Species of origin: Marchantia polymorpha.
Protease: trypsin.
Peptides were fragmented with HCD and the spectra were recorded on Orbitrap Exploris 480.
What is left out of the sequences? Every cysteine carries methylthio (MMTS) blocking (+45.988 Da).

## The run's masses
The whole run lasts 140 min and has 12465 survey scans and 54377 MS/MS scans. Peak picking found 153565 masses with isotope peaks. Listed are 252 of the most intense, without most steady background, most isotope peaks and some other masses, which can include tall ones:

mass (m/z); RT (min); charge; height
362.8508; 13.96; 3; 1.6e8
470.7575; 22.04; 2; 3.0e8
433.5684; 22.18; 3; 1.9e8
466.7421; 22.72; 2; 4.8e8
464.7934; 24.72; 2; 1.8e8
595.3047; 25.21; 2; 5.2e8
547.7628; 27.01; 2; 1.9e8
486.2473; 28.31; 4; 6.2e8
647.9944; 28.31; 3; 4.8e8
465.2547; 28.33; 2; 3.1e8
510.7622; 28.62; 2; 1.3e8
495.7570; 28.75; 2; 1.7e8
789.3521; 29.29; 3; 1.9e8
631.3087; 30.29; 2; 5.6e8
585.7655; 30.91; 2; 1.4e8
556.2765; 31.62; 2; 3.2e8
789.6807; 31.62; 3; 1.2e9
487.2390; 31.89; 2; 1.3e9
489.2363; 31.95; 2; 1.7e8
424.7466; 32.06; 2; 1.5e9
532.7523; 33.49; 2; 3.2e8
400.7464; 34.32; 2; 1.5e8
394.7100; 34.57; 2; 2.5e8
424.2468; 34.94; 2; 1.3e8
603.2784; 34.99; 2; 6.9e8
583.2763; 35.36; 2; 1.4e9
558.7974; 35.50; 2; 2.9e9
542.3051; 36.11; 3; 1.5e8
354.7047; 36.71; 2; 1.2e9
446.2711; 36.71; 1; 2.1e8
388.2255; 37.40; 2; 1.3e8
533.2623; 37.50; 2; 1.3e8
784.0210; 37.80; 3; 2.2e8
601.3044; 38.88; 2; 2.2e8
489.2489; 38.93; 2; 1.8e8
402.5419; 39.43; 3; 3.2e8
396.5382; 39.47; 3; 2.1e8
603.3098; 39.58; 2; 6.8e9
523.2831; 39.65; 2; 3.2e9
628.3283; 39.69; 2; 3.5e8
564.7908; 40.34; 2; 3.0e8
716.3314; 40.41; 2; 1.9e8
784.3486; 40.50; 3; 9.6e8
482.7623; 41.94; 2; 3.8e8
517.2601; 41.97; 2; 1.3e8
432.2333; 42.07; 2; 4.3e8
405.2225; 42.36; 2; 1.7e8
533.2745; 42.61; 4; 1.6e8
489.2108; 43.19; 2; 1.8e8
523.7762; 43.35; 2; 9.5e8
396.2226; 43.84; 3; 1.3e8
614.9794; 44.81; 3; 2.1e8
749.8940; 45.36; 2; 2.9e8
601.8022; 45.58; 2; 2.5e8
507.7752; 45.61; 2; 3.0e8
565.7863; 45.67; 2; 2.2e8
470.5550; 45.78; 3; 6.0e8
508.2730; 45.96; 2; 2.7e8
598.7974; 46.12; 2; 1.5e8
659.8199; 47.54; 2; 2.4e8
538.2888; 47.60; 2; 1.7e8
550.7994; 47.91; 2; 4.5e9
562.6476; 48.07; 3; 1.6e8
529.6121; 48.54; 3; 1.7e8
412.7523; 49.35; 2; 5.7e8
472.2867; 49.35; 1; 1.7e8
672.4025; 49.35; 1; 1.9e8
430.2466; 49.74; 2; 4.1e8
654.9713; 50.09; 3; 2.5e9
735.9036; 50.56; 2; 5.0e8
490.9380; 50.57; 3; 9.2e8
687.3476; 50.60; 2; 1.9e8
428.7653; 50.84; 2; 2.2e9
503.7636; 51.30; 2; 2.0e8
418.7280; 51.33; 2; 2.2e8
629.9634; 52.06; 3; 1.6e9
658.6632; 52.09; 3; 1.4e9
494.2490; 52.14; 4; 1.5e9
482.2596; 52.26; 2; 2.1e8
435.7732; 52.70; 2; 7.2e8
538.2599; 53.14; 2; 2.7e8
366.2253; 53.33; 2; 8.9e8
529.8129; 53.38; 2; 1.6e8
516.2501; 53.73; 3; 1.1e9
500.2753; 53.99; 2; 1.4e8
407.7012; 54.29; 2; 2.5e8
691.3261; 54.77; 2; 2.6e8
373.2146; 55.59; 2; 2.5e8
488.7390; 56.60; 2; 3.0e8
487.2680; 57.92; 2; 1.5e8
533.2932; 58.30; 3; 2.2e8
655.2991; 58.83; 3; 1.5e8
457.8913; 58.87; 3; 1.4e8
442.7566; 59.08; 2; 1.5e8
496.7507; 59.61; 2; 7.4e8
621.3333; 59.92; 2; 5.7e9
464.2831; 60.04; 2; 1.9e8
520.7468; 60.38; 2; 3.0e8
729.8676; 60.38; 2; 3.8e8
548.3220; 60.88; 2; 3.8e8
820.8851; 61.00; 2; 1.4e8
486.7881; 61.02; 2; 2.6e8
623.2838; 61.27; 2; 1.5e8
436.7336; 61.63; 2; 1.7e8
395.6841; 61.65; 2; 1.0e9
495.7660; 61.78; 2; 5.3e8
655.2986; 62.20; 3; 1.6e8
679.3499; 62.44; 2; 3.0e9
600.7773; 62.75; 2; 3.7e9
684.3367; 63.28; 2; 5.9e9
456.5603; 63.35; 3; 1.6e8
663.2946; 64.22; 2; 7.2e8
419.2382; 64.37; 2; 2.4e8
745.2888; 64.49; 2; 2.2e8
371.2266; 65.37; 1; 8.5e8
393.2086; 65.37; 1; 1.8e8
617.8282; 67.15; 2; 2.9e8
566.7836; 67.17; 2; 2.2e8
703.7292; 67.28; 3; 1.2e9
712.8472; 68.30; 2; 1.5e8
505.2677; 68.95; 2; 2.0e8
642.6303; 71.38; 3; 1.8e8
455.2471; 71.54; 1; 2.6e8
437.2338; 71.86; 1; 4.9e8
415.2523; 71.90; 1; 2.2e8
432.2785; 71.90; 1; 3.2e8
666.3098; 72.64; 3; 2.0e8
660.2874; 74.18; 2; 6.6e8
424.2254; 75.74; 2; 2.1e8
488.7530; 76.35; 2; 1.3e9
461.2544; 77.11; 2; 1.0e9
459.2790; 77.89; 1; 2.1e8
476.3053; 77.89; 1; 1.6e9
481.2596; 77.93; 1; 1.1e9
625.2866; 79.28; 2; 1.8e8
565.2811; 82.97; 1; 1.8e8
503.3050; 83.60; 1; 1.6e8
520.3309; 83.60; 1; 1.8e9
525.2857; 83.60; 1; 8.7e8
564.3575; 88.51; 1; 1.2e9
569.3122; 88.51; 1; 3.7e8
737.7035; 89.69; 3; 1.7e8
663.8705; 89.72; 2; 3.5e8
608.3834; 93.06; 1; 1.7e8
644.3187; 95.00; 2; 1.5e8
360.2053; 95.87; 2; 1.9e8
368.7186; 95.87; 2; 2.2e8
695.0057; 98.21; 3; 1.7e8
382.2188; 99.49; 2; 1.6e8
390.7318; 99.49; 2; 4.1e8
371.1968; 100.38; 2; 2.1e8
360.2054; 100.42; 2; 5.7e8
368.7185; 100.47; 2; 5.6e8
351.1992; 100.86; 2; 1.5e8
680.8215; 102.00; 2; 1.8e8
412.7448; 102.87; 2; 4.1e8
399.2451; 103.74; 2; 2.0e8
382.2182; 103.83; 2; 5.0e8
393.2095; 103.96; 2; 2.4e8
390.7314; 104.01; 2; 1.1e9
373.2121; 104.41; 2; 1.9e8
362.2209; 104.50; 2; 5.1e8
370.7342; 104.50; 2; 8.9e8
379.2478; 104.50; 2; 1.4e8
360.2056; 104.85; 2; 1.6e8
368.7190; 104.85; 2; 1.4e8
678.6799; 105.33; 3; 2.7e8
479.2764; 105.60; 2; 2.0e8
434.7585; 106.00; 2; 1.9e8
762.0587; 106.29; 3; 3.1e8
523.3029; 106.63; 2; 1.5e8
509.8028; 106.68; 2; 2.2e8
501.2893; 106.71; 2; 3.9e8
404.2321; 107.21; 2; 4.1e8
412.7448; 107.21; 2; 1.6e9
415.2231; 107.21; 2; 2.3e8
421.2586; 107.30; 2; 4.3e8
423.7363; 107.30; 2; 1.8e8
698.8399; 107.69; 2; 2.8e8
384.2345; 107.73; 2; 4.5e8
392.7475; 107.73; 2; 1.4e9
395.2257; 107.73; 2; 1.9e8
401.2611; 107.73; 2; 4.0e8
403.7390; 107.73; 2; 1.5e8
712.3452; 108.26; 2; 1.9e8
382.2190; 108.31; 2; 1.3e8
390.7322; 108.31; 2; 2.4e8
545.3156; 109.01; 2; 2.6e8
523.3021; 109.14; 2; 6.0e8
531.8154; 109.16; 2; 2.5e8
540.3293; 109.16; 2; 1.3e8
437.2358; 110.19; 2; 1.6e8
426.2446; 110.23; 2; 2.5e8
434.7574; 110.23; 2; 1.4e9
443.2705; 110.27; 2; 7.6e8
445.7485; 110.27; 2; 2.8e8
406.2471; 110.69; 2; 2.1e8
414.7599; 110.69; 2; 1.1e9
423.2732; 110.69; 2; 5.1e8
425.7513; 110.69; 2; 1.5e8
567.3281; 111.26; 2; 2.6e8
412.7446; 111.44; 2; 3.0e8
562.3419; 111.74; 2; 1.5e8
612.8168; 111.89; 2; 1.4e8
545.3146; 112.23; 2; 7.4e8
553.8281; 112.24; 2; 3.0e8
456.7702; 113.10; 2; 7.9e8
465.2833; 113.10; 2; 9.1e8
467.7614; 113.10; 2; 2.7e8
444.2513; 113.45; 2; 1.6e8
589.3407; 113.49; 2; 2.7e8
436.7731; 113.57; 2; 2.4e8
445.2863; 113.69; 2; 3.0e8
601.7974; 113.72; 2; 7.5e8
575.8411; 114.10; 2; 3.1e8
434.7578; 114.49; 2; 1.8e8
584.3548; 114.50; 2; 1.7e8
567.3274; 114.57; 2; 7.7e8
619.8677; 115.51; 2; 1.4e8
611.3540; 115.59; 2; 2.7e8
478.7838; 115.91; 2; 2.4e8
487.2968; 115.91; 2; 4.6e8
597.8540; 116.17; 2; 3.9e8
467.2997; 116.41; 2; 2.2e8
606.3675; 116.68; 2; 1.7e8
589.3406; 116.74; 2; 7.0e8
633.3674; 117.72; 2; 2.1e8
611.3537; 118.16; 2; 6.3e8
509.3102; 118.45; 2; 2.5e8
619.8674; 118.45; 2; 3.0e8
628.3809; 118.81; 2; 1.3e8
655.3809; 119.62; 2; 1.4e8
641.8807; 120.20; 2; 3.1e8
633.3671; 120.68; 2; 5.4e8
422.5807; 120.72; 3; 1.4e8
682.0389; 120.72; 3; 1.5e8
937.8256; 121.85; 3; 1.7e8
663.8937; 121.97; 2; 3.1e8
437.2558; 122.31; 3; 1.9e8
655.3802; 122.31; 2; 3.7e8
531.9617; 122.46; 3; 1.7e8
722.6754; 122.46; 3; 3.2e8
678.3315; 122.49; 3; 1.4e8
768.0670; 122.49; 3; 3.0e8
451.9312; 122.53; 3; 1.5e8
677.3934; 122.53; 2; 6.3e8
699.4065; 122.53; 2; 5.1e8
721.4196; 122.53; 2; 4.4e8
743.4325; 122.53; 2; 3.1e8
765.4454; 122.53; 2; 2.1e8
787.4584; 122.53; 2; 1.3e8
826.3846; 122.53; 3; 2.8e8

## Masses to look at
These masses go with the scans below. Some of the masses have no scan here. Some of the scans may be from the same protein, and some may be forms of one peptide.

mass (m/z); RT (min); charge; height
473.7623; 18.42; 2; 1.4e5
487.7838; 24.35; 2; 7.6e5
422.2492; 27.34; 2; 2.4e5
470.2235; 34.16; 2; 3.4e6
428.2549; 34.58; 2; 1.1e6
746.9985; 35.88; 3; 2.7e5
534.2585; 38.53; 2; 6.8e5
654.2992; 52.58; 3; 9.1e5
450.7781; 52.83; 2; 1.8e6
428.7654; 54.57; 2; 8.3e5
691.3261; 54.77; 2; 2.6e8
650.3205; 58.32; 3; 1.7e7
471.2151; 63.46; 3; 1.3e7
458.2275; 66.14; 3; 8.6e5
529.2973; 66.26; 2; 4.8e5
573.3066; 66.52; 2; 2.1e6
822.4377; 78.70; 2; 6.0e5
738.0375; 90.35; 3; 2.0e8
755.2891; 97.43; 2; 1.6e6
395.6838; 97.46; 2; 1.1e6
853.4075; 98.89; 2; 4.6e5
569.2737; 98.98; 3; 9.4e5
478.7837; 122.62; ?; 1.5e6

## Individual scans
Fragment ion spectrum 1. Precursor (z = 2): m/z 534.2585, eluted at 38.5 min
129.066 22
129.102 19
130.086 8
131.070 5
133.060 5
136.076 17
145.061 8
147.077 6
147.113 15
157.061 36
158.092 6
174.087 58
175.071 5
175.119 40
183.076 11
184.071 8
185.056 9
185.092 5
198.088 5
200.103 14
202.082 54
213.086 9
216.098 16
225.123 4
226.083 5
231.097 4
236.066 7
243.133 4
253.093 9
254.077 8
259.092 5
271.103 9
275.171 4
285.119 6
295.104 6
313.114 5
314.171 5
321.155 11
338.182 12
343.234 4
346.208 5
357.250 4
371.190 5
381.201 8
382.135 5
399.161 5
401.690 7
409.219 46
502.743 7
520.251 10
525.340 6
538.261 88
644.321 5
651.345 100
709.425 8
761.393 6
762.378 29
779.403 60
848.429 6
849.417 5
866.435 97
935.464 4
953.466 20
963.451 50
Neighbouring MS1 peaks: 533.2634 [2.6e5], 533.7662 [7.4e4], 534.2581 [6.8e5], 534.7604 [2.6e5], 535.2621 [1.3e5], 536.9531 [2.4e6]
Ions assigned:
175.119: y(1) +R
338.182: y(2) +Y
409.219: y(3) +A
538.261: y(4) +E
651.345: y(5) +L
779.403: y(6) +Q
866.435: y(7) +S
953.466: y(8) +S
202.082: b(2) +NS
158.092: y(1)-NH3
321.155: y(2)-NH3
520.251: y(4)-H2O
761.393: y(6)-H2O
762.378: y(6)-NH3
381.201: y(6)-H2O^2
848.429: y(7)-H2O
935.464: y(8)-H2O
184.071: b(2)-H2O
185.056: b(2)-NH3
271.103: b(3)-H2O
399.161: b(4)-H2O
174.087: a(2)
147.077: int. SS-CO
157.061: int. SS-H2O
175.071: int. SS
198.088: int. SQ-H2O
216.098: int. SQ
225.123: int. LE-H2O
243.133: int. LE
314.171: int. LEA
371.190: int. QLE
136.076: immonium Y
Putative IDs:
  NSSQLEAYR	0.99

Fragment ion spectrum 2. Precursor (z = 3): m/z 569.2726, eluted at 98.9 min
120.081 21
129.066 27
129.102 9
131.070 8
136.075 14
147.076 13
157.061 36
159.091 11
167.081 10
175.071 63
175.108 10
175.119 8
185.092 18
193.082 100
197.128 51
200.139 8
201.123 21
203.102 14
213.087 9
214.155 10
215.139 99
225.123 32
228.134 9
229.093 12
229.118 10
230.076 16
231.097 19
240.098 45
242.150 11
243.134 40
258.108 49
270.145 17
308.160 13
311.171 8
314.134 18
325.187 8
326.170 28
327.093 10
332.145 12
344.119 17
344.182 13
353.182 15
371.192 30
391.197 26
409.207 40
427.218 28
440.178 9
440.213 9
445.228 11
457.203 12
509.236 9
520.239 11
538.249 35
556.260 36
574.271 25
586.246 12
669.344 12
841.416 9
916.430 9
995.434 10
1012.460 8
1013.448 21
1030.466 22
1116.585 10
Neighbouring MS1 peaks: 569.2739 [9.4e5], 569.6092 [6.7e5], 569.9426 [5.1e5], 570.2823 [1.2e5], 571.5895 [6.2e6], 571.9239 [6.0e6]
Ions assigned:
193.082: y(2) +SS
243.134: b(2) +EL
344.182: b(3) +T
445.228: b(4) +T
574.271: b(5) +E
916.430: b(8) +IDN
1030.466: b(9) +N
175.071: y(2)-H2O
225.123: b(2)-H2O
326.170: b(3)-H2O
427.218: b(4)-H2O
556.260: b(5)-H2O
669.344: b(6)-H2O
1012.460: b(9)-H2O
1013.448: b(9)-NH3
215.139: a(2)
175.108: int. TT-CO
185.092: int. TT-H2O
200.139: int. NI-CO
201.123: int. IS
203.102: int. TT
213.087: int. TE-H2O
214.155: int. QI-CO
228.134: int. NI
229.093: int. NN
229.118: int. ID
230.076: int. DN
231.097: int. TE
240.098: int. EQ-H2O
242.150: int. QI
258.108: int. EQ
314.134: int. TTE-H2O
332.145: int. TTE
344.119: int. DNN
353.182: int. IEQ-H2O
371.192: int. IEQ
457.203: int. IDNN
Putative IDs:
  ELTTEIDNNIEQISS	0.99

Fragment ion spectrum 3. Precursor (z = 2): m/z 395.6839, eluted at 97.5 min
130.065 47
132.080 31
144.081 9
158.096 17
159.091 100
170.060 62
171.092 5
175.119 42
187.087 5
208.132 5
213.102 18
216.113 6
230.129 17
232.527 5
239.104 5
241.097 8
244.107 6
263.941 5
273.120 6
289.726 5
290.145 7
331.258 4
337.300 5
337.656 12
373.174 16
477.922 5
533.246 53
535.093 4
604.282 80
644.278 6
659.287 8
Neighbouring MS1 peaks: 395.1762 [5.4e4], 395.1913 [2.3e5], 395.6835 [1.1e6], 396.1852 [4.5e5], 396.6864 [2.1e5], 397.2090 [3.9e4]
Ions assigned: none
Putative IDs: none found

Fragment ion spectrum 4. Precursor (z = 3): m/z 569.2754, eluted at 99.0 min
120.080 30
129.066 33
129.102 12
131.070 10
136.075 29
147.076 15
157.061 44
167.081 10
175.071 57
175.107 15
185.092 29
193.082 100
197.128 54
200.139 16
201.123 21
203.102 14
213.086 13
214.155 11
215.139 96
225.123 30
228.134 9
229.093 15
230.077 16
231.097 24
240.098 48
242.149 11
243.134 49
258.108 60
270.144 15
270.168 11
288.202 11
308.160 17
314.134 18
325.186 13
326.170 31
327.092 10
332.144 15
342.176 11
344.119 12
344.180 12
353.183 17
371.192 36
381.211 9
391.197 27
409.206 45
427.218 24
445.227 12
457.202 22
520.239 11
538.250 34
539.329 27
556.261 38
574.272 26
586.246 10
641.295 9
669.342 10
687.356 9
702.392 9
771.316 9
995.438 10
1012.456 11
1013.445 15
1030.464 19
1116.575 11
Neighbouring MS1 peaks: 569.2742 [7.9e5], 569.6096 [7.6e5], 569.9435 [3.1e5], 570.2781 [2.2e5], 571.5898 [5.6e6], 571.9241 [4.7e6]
Same precursor as scan 2 and at about the same time. Recurring here: scan 2's b(2), b(3), b(4), b(5), b(9) and y(2).
Ions assigned:
193.082: y(2) +SS
243.134: b(2) +EL
344.180: b(3) +T
445.227: b(4) +T
574.272: b(5) +E
687.356: b(6) +I
1030.464: b(9) +DNN
175.071: y(2)-H2O
225.123: b(2)-H2O
326.170: b(3)-H2O
427.218: b(4)-H2O
556.261: b(5)-H2O
669.342: b(6)-H2O
1012.456: b(9)-H2O
1013.445: b(9)-NH3
215.139: a(2)
314.134: int. TTE-H2O
332.144: int. TTE
342.176: int. NNI
344.119: int. DNN
353.183: int. IEQ-H2O
371.192: int. IEQ
457.202: int. IDNN
Putative IDs:
  ELTTEIDNNIEQISS	0.99

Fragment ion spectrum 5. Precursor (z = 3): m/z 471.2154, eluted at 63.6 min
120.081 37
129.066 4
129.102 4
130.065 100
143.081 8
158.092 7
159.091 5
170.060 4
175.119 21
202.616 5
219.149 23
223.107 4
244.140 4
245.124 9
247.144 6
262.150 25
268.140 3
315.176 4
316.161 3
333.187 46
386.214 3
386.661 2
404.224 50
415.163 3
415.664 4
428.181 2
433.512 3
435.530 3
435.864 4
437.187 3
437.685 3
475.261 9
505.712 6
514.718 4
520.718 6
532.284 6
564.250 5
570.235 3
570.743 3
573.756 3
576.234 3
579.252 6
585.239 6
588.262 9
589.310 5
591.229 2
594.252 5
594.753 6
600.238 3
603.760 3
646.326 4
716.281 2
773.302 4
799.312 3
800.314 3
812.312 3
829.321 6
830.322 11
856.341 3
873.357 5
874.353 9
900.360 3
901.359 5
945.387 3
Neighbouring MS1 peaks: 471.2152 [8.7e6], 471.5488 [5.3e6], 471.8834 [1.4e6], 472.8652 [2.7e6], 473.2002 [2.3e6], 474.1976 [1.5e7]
Ions assigned:
175.119: y(1) +R
262.150: y(2) +S
333.187: y(3) +A
404.224: y(4) +A
202.616: y(4)^2
475.261: y(5) +A
158.092: y(1)-NH3
244.140: y(2)-H2O
245.124: y(2)-NH3
315.176: y(3)-H2O
316.161: y(3)-NH3
386.214: y(4)-H2O
Putative IDs:
  TCTTRTPEAAASR picked at isotope +1	0.65

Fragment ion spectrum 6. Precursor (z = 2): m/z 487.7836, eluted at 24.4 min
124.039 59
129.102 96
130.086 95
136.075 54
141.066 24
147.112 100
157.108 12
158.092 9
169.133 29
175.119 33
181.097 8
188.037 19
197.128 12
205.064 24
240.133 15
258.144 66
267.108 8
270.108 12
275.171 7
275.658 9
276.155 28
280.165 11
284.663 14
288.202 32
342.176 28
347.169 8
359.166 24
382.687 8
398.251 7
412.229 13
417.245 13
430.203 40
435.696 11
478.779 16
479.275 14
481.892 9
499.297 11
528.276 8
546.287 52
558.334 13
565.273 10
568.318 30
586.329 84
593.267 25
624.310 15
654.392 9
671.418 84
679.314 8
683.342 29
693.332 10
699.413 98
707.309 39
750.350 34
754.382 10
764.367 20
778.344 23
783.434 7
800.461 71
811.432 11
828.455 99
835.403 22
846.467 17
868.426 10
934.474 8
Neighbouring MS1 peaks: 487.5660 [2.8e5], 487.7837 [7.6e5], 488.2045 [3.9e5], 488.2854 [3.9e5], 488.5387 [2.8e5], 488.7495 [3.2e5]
Ions assigned:
147.112: y(1) +K
276.155: y(2) +E
398.251: b(3) +RQI
499.297: b(4) +T
586.329: b(5) +S
699.413: b(6) +L
828.455: b(7) +E
129.102: y(1)-H2O
130.086: y(1)-NH3
258.144: y(2)-H2O
568.318: b(5)-H2O
284.663: b(5)-H2O^2
811.432: b(7)-NH3
558.334: a(5)
671.418: a(6)
800.461: a(7)
478.779: prec-H2O^2
479.275: prec-NH3^2
Putative IDs:
  RQITSLEK	0.99
Probably mixed in: RSDAYNAHEEIR, charge 3, m/z 487.57; its peaks: y(1) 175.119, y(2) 288.202, b(3) 359.166, y(3) 417.245, b(4) 430.203, y(4) 546.287, b(5) 593.267, y(5) 683.342, b(6) 707.309, y(6) 754.382, b(7) 778.344, y(7) 868.426

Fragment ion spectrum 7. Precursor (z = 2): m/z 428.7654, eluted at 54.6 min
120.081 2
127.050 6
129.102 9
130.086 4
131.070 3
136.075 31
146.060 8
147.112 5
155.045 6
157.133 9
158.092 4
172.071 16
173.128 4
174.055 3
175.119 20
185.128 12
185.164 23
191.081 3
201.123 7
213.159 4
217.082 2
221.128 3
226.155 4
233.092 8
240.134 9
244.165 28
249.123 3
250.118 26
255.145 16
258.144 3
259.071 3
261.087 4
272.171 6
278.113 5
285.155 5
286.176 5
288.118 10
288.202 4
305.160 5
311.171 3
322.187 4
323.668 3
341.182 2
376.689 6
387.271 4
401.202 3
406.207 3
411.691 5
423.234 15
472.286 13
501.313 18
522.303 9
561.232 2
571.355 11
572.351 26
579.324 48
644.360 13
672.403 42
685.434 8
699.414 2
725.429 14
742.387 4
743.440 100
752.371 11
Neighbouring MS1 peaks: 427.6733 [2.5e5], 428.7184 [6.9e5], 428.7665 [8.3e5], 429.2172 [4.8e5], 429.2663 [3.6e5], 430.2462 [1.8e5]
Ions assigned: none
Putative IDs: not identified

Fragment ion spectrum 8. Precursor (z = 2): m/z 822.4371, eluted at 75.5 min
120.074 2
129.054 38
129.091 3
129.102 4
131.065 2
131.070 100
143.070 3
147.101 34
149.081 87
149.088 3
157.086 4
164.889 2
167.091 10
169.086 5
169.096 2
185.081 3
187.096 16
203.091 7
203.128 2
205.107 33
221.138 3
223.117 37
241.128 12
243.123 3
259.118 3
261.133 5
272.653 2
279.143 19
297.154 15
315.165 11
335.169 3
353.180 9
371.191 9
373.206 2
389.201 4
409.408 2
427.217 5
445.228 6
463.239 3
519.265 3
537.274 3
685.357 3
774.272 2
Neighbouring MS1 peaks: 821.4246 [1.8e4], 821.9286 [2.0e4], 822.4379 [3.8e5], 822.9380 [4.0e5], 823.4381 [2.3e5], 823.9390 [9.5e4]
Ions assigned: none
Putative IDs: no peptide assigned

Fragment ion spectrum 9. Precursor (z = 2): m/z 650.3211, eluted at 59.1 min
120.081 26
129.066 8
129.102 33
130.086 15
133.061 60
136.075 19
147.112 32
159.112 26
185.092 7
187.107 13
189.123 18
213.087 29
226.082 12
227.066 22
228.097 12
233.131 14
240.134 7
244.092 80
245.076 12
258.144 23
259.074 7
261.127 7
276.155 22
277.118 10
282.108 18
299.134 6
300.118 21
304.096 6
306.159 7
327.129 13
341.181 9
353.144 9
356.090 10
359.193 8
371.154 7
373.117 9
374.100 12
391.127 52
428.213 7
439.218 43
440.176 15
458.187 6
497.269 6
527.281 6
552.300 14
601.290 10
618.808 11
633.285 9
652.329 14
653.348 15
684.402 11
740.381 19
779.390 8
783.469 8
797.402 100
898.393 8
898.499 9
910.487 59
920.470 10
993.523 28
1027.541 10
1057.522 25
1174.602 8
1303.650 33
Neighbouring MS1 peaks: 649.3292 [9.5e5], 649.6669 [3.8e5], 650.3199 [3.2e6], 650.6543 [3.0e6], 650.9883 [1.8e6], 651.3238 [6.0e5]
Ions assigned: none
Putative IDs: unassigned

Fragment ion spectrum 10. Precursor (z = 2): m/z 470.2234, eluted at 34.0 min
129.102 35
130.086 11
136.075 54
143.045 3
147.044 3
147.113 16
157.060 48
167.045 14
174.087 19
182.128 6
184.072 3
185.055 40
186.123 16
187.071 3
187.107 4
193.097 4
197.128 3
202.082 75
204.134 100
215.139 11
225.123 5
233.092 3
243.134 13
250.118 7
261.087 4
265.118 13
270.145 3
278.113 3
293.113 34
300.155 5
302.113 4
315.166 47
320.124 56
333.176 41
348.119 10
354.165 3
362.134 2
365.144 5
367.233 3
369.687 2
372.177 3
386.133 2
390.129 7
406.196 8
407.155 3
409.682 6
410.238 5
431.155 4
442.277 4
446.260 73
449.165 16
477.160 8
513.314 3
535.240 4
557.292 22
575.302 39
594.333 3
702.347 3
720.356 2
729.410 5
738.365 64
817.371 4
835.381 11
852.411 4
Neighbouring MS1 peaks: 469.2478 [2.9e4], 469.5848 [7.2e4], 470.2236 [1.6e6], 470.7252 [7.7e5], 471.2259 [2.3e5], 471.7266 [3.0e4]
Ions assigned:
147.113: y(1) +K
204.134: y(2) +G
333.176: y(3) +E
446.260: y(4) +L
575.302: y(5) +E
738.365: y(6) +Y
369.687: y(6)^2
852.411: y(7) +N
202.082: b(2) +SN
365.144: b(3) +Y
129.102: y(1)-H2O
130.086: y(1)-NH3
186.123: y(2)-H2O
187.107: y(2)-NH3
315.166: y(3)-H2O
557.292: y(5)-H2O
720.356: y(6)-H2O
835.381: y(7)-NH3
184.072: b(2)-H2O
185.055: b(2)-NH3
348.119: b(3)-NH3
477.160: b(4)-NH3
174.087: a(2)
187.071: int. EG
215.139: int. EL-CO
225.123: int. EL-H2O
243.134: int. EL
250.118: int. NY-CO
265.118: int. YE-CO
278.113: int. NY
293.113: int. YE
300.155: int. LEG
354.165: int. ELE-H2O
372.177: int. ELE
406.196: int. YEL
407.155: int. NYE
535.240: int. YELE
136.075: immonium Y
Putative IDs:
  SNYELEGK	0.99

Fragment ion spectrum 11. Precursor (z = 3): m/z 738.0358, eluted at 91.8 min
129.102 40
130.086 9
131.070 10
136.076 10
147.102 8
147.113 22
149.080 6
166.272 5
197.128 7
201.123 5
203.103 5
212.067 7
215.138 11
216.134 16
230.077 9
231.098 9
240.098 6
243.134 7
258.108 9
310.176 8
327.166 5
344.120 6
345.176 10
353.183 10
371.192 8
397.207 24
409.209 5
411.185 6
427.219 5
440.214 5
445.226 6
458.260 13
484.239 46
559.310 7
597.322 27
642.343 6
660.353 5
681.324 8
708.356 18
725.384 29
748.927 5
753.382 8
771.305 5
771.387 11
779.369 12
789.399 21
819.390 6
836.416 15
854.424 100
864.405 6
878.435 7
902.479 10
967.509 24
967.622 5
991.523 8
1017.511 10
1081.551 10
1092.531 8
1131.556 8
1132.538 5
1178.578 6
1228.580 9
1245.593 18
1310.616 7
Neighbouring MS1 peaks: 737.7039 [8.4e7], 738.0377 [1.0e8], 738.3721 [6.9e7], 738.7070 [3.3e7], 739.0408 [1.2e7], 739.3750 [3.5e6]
Ions assigned:
147.113: y(1) +K
310.176: y(2) +Y
397.207: y(3) +S
484.239: y(4) +S
597.322: y(5) +I
725.384: y(6) +Q
854.424: y(7) +E
967.509: y(8) +I
1081.551: y(9) +N
1310.616: y(11) +DN
216.134: b(2) +SK
345.176: b(3) +E
458.260: b(4) +L
559.310: b(5) +T
660.353: b(6) +T
789.399: b(7) +E
902.479: b(8) +I
1017.511: b(9) +D
1131.556: b(10) +N
1245.593: b(11) +N
129.102: y(1)-H2O
130.086: y(1)-NH3
708.356: y(6)-NH3
836.416: y(7)-H2O
1178.578: y(10)-NH3
327.166: b(3)-H2O
642.343: b(6)-H2O
771.387: b(7)-H2O
1228.580: b(11)-NH3
197.128: int. LT-H2O
201.123: int. IS
203.103: int. TT
215.138: int. LT
230.077: int. DN
231.098: int. TE
240.098: int. EQ-H2O
243.134: int. EL
258.108: int. EQ
344.120: int. DNN
353.183: int. IEQ-H2O
371.192: int. IEQ
445.226: int. ELTT
136.076: immonium Y
Putative IDs:
  SKELTTEIDNNIEQISSYK	0.99

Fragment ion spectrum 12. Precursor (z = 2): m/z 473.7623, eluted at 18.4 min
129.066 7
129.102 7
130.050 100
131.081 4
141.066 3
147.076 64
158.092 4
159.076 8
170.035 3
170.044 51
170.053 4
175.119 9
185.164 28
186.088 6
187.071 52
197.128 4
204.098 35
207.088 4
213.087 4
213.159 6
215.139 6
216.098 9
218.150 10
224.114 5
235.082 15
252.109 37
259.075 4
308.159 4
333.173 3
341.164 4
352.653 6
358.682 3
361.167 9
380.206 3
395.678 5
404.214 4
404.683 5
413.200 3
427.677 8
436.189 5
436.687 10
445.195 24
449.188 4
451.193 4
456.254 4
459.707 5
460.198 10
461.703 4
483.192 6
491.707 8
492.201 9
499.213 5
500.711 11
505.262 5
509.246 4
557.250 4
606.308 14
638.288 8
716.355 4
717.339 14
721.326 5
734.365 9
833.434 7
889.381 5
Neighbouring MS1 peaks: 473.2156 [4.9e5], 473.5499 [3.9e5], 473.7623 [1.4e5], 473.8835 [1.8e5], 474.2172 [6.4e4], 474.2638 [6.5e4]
Ions assigned:
218.150: y(2) +AK
333.173: y(3) +D
404.214: y(4) +A
505.262: y(5) +T
606.308: y(6) +T
734.365: y(7) +Q
833.434: y(8) +V
213.159: b(2) +IV
129.102: y(1)-H2O
716.355: y(7)-H2O
717.339: y(7)-NH3
358.682: y(7)-H2O^2
185.164: a(2)
Putative IDs:
  IVQTTADAK	0.90

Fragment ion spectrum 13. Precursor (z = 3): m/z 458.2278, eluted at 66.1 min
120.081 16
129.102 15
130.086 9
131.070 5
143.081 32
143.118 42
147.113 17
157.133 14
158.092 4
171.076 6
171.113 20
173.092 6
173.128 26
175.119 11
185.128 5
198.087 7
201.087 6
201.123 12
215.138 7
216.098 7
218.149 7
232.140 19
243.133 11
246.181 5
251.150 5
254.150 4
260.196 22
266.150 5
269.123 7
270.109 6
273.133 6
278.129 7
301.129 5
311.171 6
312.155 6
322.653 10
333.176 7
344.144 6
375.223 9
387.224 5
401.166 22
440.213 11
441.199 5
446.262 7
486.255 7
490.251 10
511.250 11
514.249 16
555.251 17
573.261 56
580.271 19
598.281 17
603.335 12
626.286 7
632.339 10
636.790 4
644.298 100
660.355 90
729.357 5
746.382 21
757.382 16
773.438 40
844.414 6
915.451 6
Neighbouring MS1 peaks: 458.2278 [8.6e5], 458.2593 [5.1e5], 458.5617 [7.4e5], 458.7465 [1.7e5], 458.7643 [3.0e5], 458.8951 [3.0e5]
Ions assigned:
175.119: y(1) +R
232.140: y(2) +G
573.261: y(5) +ET(-18.01)E
644.298: y(6) +A
322.653: y(6)^2
757.382: y(7) +L
844.414: y(8) +S
915.451: y(9) +A
216.098: b(2) +QS
158.092: y(1)-NH3
555.251: y(5)-H2O
278.129: y(5)-H2O^2
626.286: y(6)-H2O
198.087: b(2)-H2O
311.171: b(3)-H2O
312.155: b(3)-NH3
440.213: b(4)-H2O
441.199: b(4)-NH3
511.250: b(5)-H2O
598.281: b(6)-H2O
270.109: int. T(-18.01)EG
Putative IDs:
  QSLEASLAET(-18.01)EGR	0.45
  QSLEASLAETE(-18.01)GR	0.20
  QSLEASLAE(-18.01)TEGR	0.20
The site of the modification is ambiguous.

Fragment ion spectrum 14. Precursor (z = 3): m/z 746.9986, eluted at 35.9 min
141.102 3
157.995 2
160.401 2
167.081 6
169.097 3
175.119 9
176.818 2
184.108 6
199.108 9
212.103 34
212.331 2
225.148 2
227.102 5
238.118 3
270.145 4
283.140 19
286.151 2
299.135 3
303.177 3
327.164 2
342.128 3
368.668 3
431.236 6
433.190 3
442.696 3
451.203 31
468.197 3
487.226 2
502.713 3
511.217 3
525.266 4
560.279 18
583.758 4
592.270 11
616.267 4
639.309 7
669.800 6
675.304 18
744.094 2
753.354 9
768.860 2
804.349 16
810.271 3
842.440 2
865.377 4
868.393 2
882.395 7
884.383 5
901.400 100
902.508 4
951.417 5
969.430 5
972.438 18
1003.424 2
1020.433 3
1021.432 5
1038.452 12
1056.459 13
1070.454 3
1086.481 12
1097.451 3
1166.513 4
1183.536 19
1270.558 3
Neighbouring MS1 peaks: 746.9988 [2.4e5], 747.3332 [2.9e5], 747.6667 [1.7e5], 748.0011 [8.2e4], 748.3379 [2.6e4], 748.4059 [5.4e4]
Ions assigned:
175.119: y(1) +R
303.177: y(2) +Q
431.236: y(3) +Q
560.279: y(4) +E
675.304: y(5) +D
804.349: y(6) +E
901.400: y(7) +P
451.203: y(7)^2
972.438: y(8) +A
1086.481: y(9) +N
1183.536: y(10) +P
592.270: y(10)^2
1270.558: y(11) +S
199.108: b(2) +TP
270.145: b(3) +A
327.164: b(4) +G
525.266: b(6) +PT
639.309: b(7) +N
753.354: b(8) +N
882.395: b(9) +E
969.430: b(10) +S
1056.459: b(11) +S
286.151: y(2)-NH3
1166.513: y(10)-NH3
583.758: y(10)-NH3^2
865.377: b(9)-NH3
951.417: b(10)-H2O
1038.452: b(11)-H2O
141.102: int. PA-CO
169.097: int. PA
184.108: int. PN-CO
212.103: int. PN
227.102: int. PE
283.140: int. PNA
299.135: int. SPN
342.128: int. PED
Putative IDs:
  TPAGPTNNESSPNAPEDEQQR	0.99

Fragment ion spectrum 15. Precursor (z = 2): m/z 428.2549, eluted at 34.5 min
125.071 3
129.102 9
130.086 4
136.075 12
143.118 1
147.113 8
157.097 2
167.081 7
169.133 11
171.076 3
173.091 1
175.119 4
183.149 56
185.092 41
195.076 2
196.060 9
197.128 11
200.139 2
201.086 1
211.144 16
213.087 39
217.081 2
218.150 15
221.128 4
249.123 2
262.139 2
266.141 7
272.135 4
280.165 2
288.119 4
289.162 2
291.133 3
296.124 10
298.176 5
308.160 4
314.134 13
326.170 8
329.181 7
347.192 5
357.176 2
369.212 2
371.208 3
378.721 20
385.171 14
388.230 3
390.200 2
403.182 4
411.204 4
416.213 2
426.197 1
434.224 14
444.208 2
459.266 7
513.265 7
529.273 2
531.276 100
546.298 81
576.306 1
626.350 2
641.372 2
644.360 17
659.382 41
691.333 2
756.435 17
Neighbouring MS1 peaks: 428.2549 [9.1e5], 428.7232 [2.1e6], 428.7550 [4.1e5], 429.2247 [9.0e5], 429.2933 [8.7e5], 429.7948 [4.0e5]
Ions assigned:
175.119: y(1) +R
289.162: y(2) +N
388.230: y(3) +V
459.266: y(4) +A
546.298: y(5) +S
659.382: y(6) +I
756.435: y(7) +P
378.721: y(7)^2
197.128: b(2) +VP
272.135: y(2)-NH3
529.273: y(5)-NH3
641.372: y(6)-H2O
169.133: a(2)
280.165: int. PIS-H2O
298.176: int. PIS
369.212: int. PISA
Putative IDs:
  VPISAVNR	0.99
Probably mixed in: DPLPSEAK, charge 2, m/z 428.72; its peaks: y(1) 147.113, b(2) 213.087, y(2) 218.150, b(3) 326.170, y(3) 347.192, y(4) 434.224, y(5) 531.276, y(6) 644.360

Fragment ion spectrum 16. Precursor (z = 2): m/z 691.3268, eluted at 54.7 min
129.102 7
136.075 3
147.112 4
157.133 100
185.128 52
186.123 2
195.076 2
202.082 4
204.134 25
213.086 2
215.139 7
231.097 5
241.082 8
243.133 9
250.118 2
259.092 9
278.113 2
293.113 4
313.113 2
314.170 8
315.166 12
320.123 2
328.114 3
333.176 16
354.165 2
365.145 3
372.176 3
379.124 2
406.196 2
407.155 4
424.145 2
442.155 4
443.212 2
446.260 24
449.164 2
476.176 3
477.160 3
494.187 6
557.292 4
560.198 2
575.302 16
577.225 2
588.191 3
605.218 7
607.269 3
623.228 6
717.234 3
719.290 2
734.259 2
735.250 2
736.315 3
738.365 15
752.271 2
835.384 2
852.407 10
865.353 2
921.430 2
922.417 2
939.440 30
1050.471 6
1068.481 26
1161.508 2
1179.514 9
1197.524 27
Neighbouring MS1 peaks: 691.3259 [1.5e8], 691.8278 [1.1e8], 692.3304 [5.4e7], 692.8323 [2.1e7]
Relative to scan 10, this peptide measures about 442.21 Da heavier. The peaks in common include that scan's y(1), y(2), y(3), y(4), y(5), y(6) and y(7).
Ions assigned:
147.112: y(1) +K
204.134: y(2) +G
333.176: y(3) +E
446.260: y(4) +L
575.302: y(5) +E
738.365: y(6) +Y
852.407: y(7) +N
939.440: y(8) +S
1068.481: y(9) +E
1197.524: y(10) +E
185.128: b(2) +AL
314.170: b(3) +E
443.212: b(4) +E
129.102: y(1)-H2O
186.123: y(2)-H2O
315.166: y(3)-H2O
557.292: y(5)-H2O
835.384: y(7)-NH3
921.430: y(8)-H2O
922.417: y(8)-NH3
1050.471: y(9)-H2O
1179.514: y(10)-H2O
157.133: a(2)
202.082: int. SN
215.139: int. LE-CO
231.097: int. EE-CO
241.082: int. EE-H2O
243.133: int. LE
250.118: int. NY-CO
259.092: int. EE
278.113: int. NY
293.113: int. YE
354.165: int. LEE-H2O
365.145: int. SNY
372.176: int. LEE
406.196: int. YEL
407.155: int. NYE
494.187: int. ESNY
136.075: immonium Y
Putative IDs:
  ALEESNYELEGK	0.99

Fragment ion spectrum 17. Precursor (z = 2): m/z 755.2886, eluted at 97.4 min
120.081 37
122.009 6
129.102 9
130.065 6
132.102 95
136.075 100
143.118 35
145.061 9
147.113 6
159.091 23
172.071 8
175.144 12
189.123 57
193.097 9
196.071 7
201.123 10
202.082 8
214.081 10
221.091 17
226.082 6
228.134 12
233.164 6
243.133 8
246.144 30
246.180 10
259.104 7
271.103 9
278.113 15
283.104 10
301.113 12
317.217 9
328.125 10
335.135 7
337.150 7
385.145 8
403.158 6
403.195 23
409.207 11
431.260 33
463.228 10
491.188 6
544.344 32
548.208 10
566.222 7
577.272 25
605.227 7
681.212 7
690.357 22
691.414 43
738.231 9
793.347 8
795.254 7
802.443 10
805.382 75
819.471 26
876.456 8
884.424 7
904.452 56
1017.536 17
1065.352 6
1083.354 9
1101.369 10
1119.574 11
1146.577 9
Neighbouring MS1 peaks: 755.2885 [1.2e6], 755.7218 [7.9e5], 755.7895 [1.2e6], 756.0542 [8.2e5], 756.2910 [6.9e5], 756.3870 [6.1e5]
Ions assigned:
132.102: y(1) +L
189.123: y(2) +G
246.144: y(3) +G
409.207: y(4) +Y
145.061: b(2) +GS
403.158: b(6)
1101.369: b(14)
228.134: y(3)-H2O
793.347: y(10)-H2O
214.081: b(3)-H2O
271.103: b(4)-H2O
328.125: b(5)-H2O
385.145: b(6)-H2O
681.212: b(8)-H2O
738.231: b(9)-H2O
795.254: b(10)-H2O
1083.354: b(14)-H2O
172.071: int. GGG
202.082: int. SGG
259.104: int. SGGG
278.113: int. GGY
335.135: int. GGYG
120.081: immonium F
136.075: immonium Y
Putative IDs:
  GSSGGGCFGGSSGGYGGL	0.90

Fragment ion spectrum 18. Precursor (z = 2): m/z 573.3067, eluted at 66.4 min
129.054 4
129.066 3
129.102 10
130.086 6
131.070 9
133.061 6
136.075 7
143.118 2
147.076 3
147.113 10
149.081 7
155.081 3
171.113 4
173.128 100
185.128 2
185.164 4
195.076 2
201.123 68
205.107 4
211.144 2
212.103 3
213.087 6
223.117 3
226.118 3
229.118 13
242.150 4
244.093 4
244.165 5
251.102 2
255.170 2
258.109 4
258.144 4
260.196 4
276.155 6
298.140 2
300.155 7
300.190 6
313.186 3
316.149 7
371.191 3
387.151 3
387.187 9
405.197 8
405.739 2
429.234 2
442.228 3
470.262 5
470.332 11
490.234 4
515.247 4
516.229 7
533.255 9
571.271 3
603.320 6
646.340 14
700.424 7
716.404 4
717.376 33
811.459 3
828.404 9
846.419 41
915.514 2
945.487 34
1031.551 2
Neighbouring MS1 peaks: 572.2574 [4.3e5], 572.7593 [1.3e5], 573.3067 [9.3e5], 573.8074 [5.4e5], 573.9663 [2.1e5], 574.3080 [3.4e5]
Ions assigned:
147.113: y(1) +K
276.155: y(2) +E
405.197: y(3) +E
533.255: y(4) +Q
646.340: y(5) +L
717.376: y(6) +A
846.419: y(7) +E
945.487: y(8) +V
201.123: b(2) +SL
300.190: b(3) +V
429.234: b(4) +E
129.102: y(1)-H2O
130.086: y(1)-NH3
258.144: y(2)-H2O
387.187: y(3)-H2O
515.247: y(4)-H2O
516.229: y(4)-NH3
828.404: y(7)-H2O
173.128: a(2)
185.128: int. AL
229.118: int. VE
242.150: int. LQ
258.109: int. QE
300.155: int. VEA
313.186: int. ALQ
371.191: int. LQE
387.151: int. QEE
442.228: int. EALQ
Putative IDs:
  SLVEALQEEK	0.99

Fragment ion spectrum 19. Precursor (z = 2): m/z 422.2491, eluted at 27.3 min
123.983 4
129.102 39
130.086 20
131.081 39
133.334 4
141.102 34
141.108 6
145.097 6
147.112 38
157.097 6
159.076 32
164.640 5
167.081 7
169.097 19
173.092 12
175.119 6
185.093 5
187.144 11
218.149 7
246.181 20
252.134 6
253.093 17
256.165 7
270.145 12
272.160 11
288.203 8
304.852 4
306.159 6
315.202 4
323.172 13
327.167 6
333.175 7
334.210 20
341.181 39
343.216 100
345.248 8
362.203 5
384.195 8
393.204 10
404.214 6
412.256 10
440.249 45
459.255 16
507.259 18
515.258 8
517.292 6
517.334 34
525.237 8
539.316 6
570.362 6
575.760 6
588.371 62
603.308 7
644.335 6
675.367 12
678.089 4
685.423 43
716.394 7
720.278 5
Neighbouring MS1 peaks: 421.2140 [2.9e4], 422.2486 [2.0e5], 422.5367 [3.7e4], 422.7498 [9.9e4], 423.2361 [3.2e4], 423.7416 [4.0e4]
Ions assigned:
147.112: y(1) +K
246.181: y(2) +V
345.248: y(3) +V
517.334: y(5) +TA
588.371: y(6) +A
685.423: y(7) +P
343.216: y(7)^2
159.076: b(2) +AS
327.167: b(4) +PA
129.102: y(1)-H2O
130.086: y(1)-NH3
570.362: y(6)-H2O
334.210: y(7)-H2O^2
131.081: a(2)
145.097: int. AT-CO
157.097: int. SP-CO
167.081: int. SP-H2O
173.092: int. AT
185.093: int. SP
252.134: int. PAT-H2O
270.145: int. PAT
272.160: int. TAV
341.181: int. PATA
539.316: int. PATAVV
Putative IDs:
  ASPATAVVK	0.99
Probably mixed in: APSALADAK, charge 2, m/z 422.23; its peaks: b(2) 169.097, y(2) 218.149, y(3) 333.175, y(4) 404.214, b(5) 440.249, y(7) 675.367

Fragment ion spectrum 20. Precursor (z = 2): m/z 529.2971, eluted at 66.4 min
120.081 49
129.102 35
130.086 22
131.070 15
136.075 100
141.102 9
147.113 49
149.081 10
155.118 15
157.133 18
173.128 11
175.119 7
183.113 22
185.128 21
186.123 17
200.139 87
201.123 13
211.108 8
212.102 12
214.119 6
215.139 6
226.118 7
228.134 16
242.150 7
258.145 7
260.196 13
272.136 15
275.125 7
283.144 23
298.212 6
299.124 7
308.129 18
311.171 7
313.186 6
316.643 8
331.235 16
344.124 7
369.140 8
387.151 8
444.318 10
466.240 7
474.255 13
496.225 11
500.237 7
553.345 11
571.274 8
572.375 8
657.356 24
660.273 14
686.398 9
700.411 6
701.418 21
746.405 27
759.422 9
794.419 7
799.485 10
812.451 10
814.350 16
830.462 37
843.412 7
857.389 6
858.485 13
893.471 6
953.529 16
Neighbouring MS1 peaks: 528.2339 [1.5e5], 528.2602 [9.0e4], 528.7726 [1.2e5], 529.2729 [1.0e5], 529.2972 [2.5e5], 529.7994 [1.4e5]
Ions assigned:
147.113: y(1) +K
260.196: y(2) +I
331.235: y(3) +A
444.318: y(4) +L
572.375: y(5) +Q
701.418: y(6) +E
830.462: y(7) +E
228.134: b(2) +NL
129.102: y(1)-H2O
130.086: y(1)-NH3
812.451: y(7)-H2O
211.108: b(2)-NH3
893.471: b(8)-H2O
200.139: a(2)
298.212: int. LAI
313.186: int. QLA
369.140: int. EEQ-H2O
387.151: int. EEQ
500.237: int. LEEQ
Putative IDs:
  NLEEQLAIK	0.99

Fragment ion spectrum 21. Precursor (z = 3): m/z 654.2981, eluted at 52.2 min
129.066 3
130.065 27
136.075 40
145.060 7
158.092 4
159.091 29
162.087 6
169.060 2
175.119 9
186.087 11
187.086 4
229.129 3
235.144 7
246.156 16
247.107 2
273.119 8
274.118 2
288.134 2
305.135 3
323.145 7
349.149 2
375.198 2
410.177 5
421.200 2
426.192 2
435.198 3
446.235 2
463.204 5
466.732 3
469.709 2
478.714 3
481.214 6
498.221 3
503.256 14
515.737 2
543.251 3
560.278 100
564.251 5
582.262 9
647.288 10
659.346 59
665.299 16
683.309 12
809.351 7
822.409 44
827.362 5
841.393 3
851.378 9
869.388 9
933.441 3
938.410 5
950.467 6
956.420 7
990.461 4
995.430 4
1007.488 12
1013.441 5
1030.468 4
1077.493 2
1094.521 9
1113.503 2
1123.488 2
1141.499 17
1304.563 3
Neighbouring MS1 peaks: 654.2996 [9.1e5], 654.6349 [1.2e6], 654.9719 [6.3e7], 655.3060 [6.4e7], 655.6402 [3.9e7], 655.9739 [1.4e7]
Ions assigned: none
Putative IDs: none found
Some peaks fit a peptide that may have been co-isolated: NAHSATTWSGQYVGGAEAR, charge 3, m/z 654.97; its peaks: y(1) 175.119, b(2) 186.087, y(2) 246.156, b(3) 323.145, y(3) 375.198, b(4) 410.177, y(4) 446.235, b(5) 481.214, y(5) 503.256, y(6) 560.278, b(6) 582.262, y(7) 659.346, b(7) 683.309, y(8) 822.409, b(8) 869.388, y(9) 950.467, b(9) 956.420, y(10) 1007.488, b(10) 1013.441, y(11) 1094.521, b(11) 1141.499, b(12) 1304.563

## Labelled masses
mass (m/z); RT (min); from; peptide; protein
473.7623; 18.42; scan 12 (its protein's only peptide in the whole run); IVQTTADAK; Phytochrome (A0A176VU89) (rests on one peptide)
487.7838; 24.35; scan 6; RQITSLEK; Uncharacterized protein (A0AAF6BXN2)
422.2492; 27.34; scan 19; ASPATAVVK; Uncharacterized protein (A0A176WJA1)
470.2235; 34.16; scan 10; SNYELEGK; KRT10 of Homo sapiens (or a close relative), a contaminant
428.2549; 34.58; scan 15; VPISAVNR; Uncharacterized protein (A0AAF6BXN2)
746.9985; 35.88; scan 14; TPAGPTNNESSPNAPEDEQQR; Uncharacterized protein (A0AAF6BXN2)
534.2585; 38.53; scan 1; NSSQLEAYR; GATB
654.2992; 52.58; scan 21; unknown; -
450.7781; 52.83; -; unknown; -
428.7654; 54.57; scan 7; unknown; -
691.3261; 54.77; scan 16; ALEESNYELEGK; KRT10 of Homo sapiens (or a close relative), a contaminant
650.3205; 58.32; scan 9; unknown; -
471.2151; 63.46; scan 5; TCTTRTPEAAASR picked at isotope +1 (uncertain); UDP-glucose 6-dehydrogenase (A0A176W7A5), if the peptide is right
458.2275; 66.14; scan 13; QSLEASLAET(-18.01)EGR (site uncertain); KRT10 of Homo sapiens (or a close relative), a contaminant
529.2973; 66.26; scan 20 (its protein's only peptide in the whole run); NLEEQLAIK; C2 domain-containing protein (A0A176VDZ0) (rests on one peptide)
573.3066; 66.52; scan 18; SLVEALQEEK; Uncharacterized protein (A0AAF6BXN2)
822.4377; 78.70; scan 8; unknown; -
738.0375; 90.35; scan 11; SKELTTEIDNNIEQISSYK; KRT10 of Homo sapiens (or a close relative), a contaminant
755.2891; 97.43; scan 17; GSSGGGCFGGSSGGYGGL; KRT10 of Homo sapiens (or a close relative), a contaminant
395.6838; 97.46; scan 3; unknown; -
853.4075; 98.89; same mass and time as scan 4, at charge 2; ELTTEIDNNIEQISS; KRT10 of Homo sapiens (or a close relative), a contaminant
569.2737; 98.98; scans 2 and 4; ELTTEIDNNIEQISS; KRT10 of Homo sapiens (or a close relative), a contaminant
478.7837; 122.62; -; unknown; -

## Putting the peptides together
- Scans 2, 4, 10, 11, 13, 16 and 17: 6 peptides of Keratin, type I cytoskeletal 10 (KRT10, P13645, Homo sapiens), a common contaminant. These scans cover residues 60-77, 166-177, 344-362 and 387-399 of its 584 residues.
- Scans 6, 14, 15 and 18: 4 peptides of Uncharacterized protein (Mp_7g09100, A0AAF6BXN2). These scans cover residues 62-82, 375-382, 666-673 and 680-689 of its 947 residues.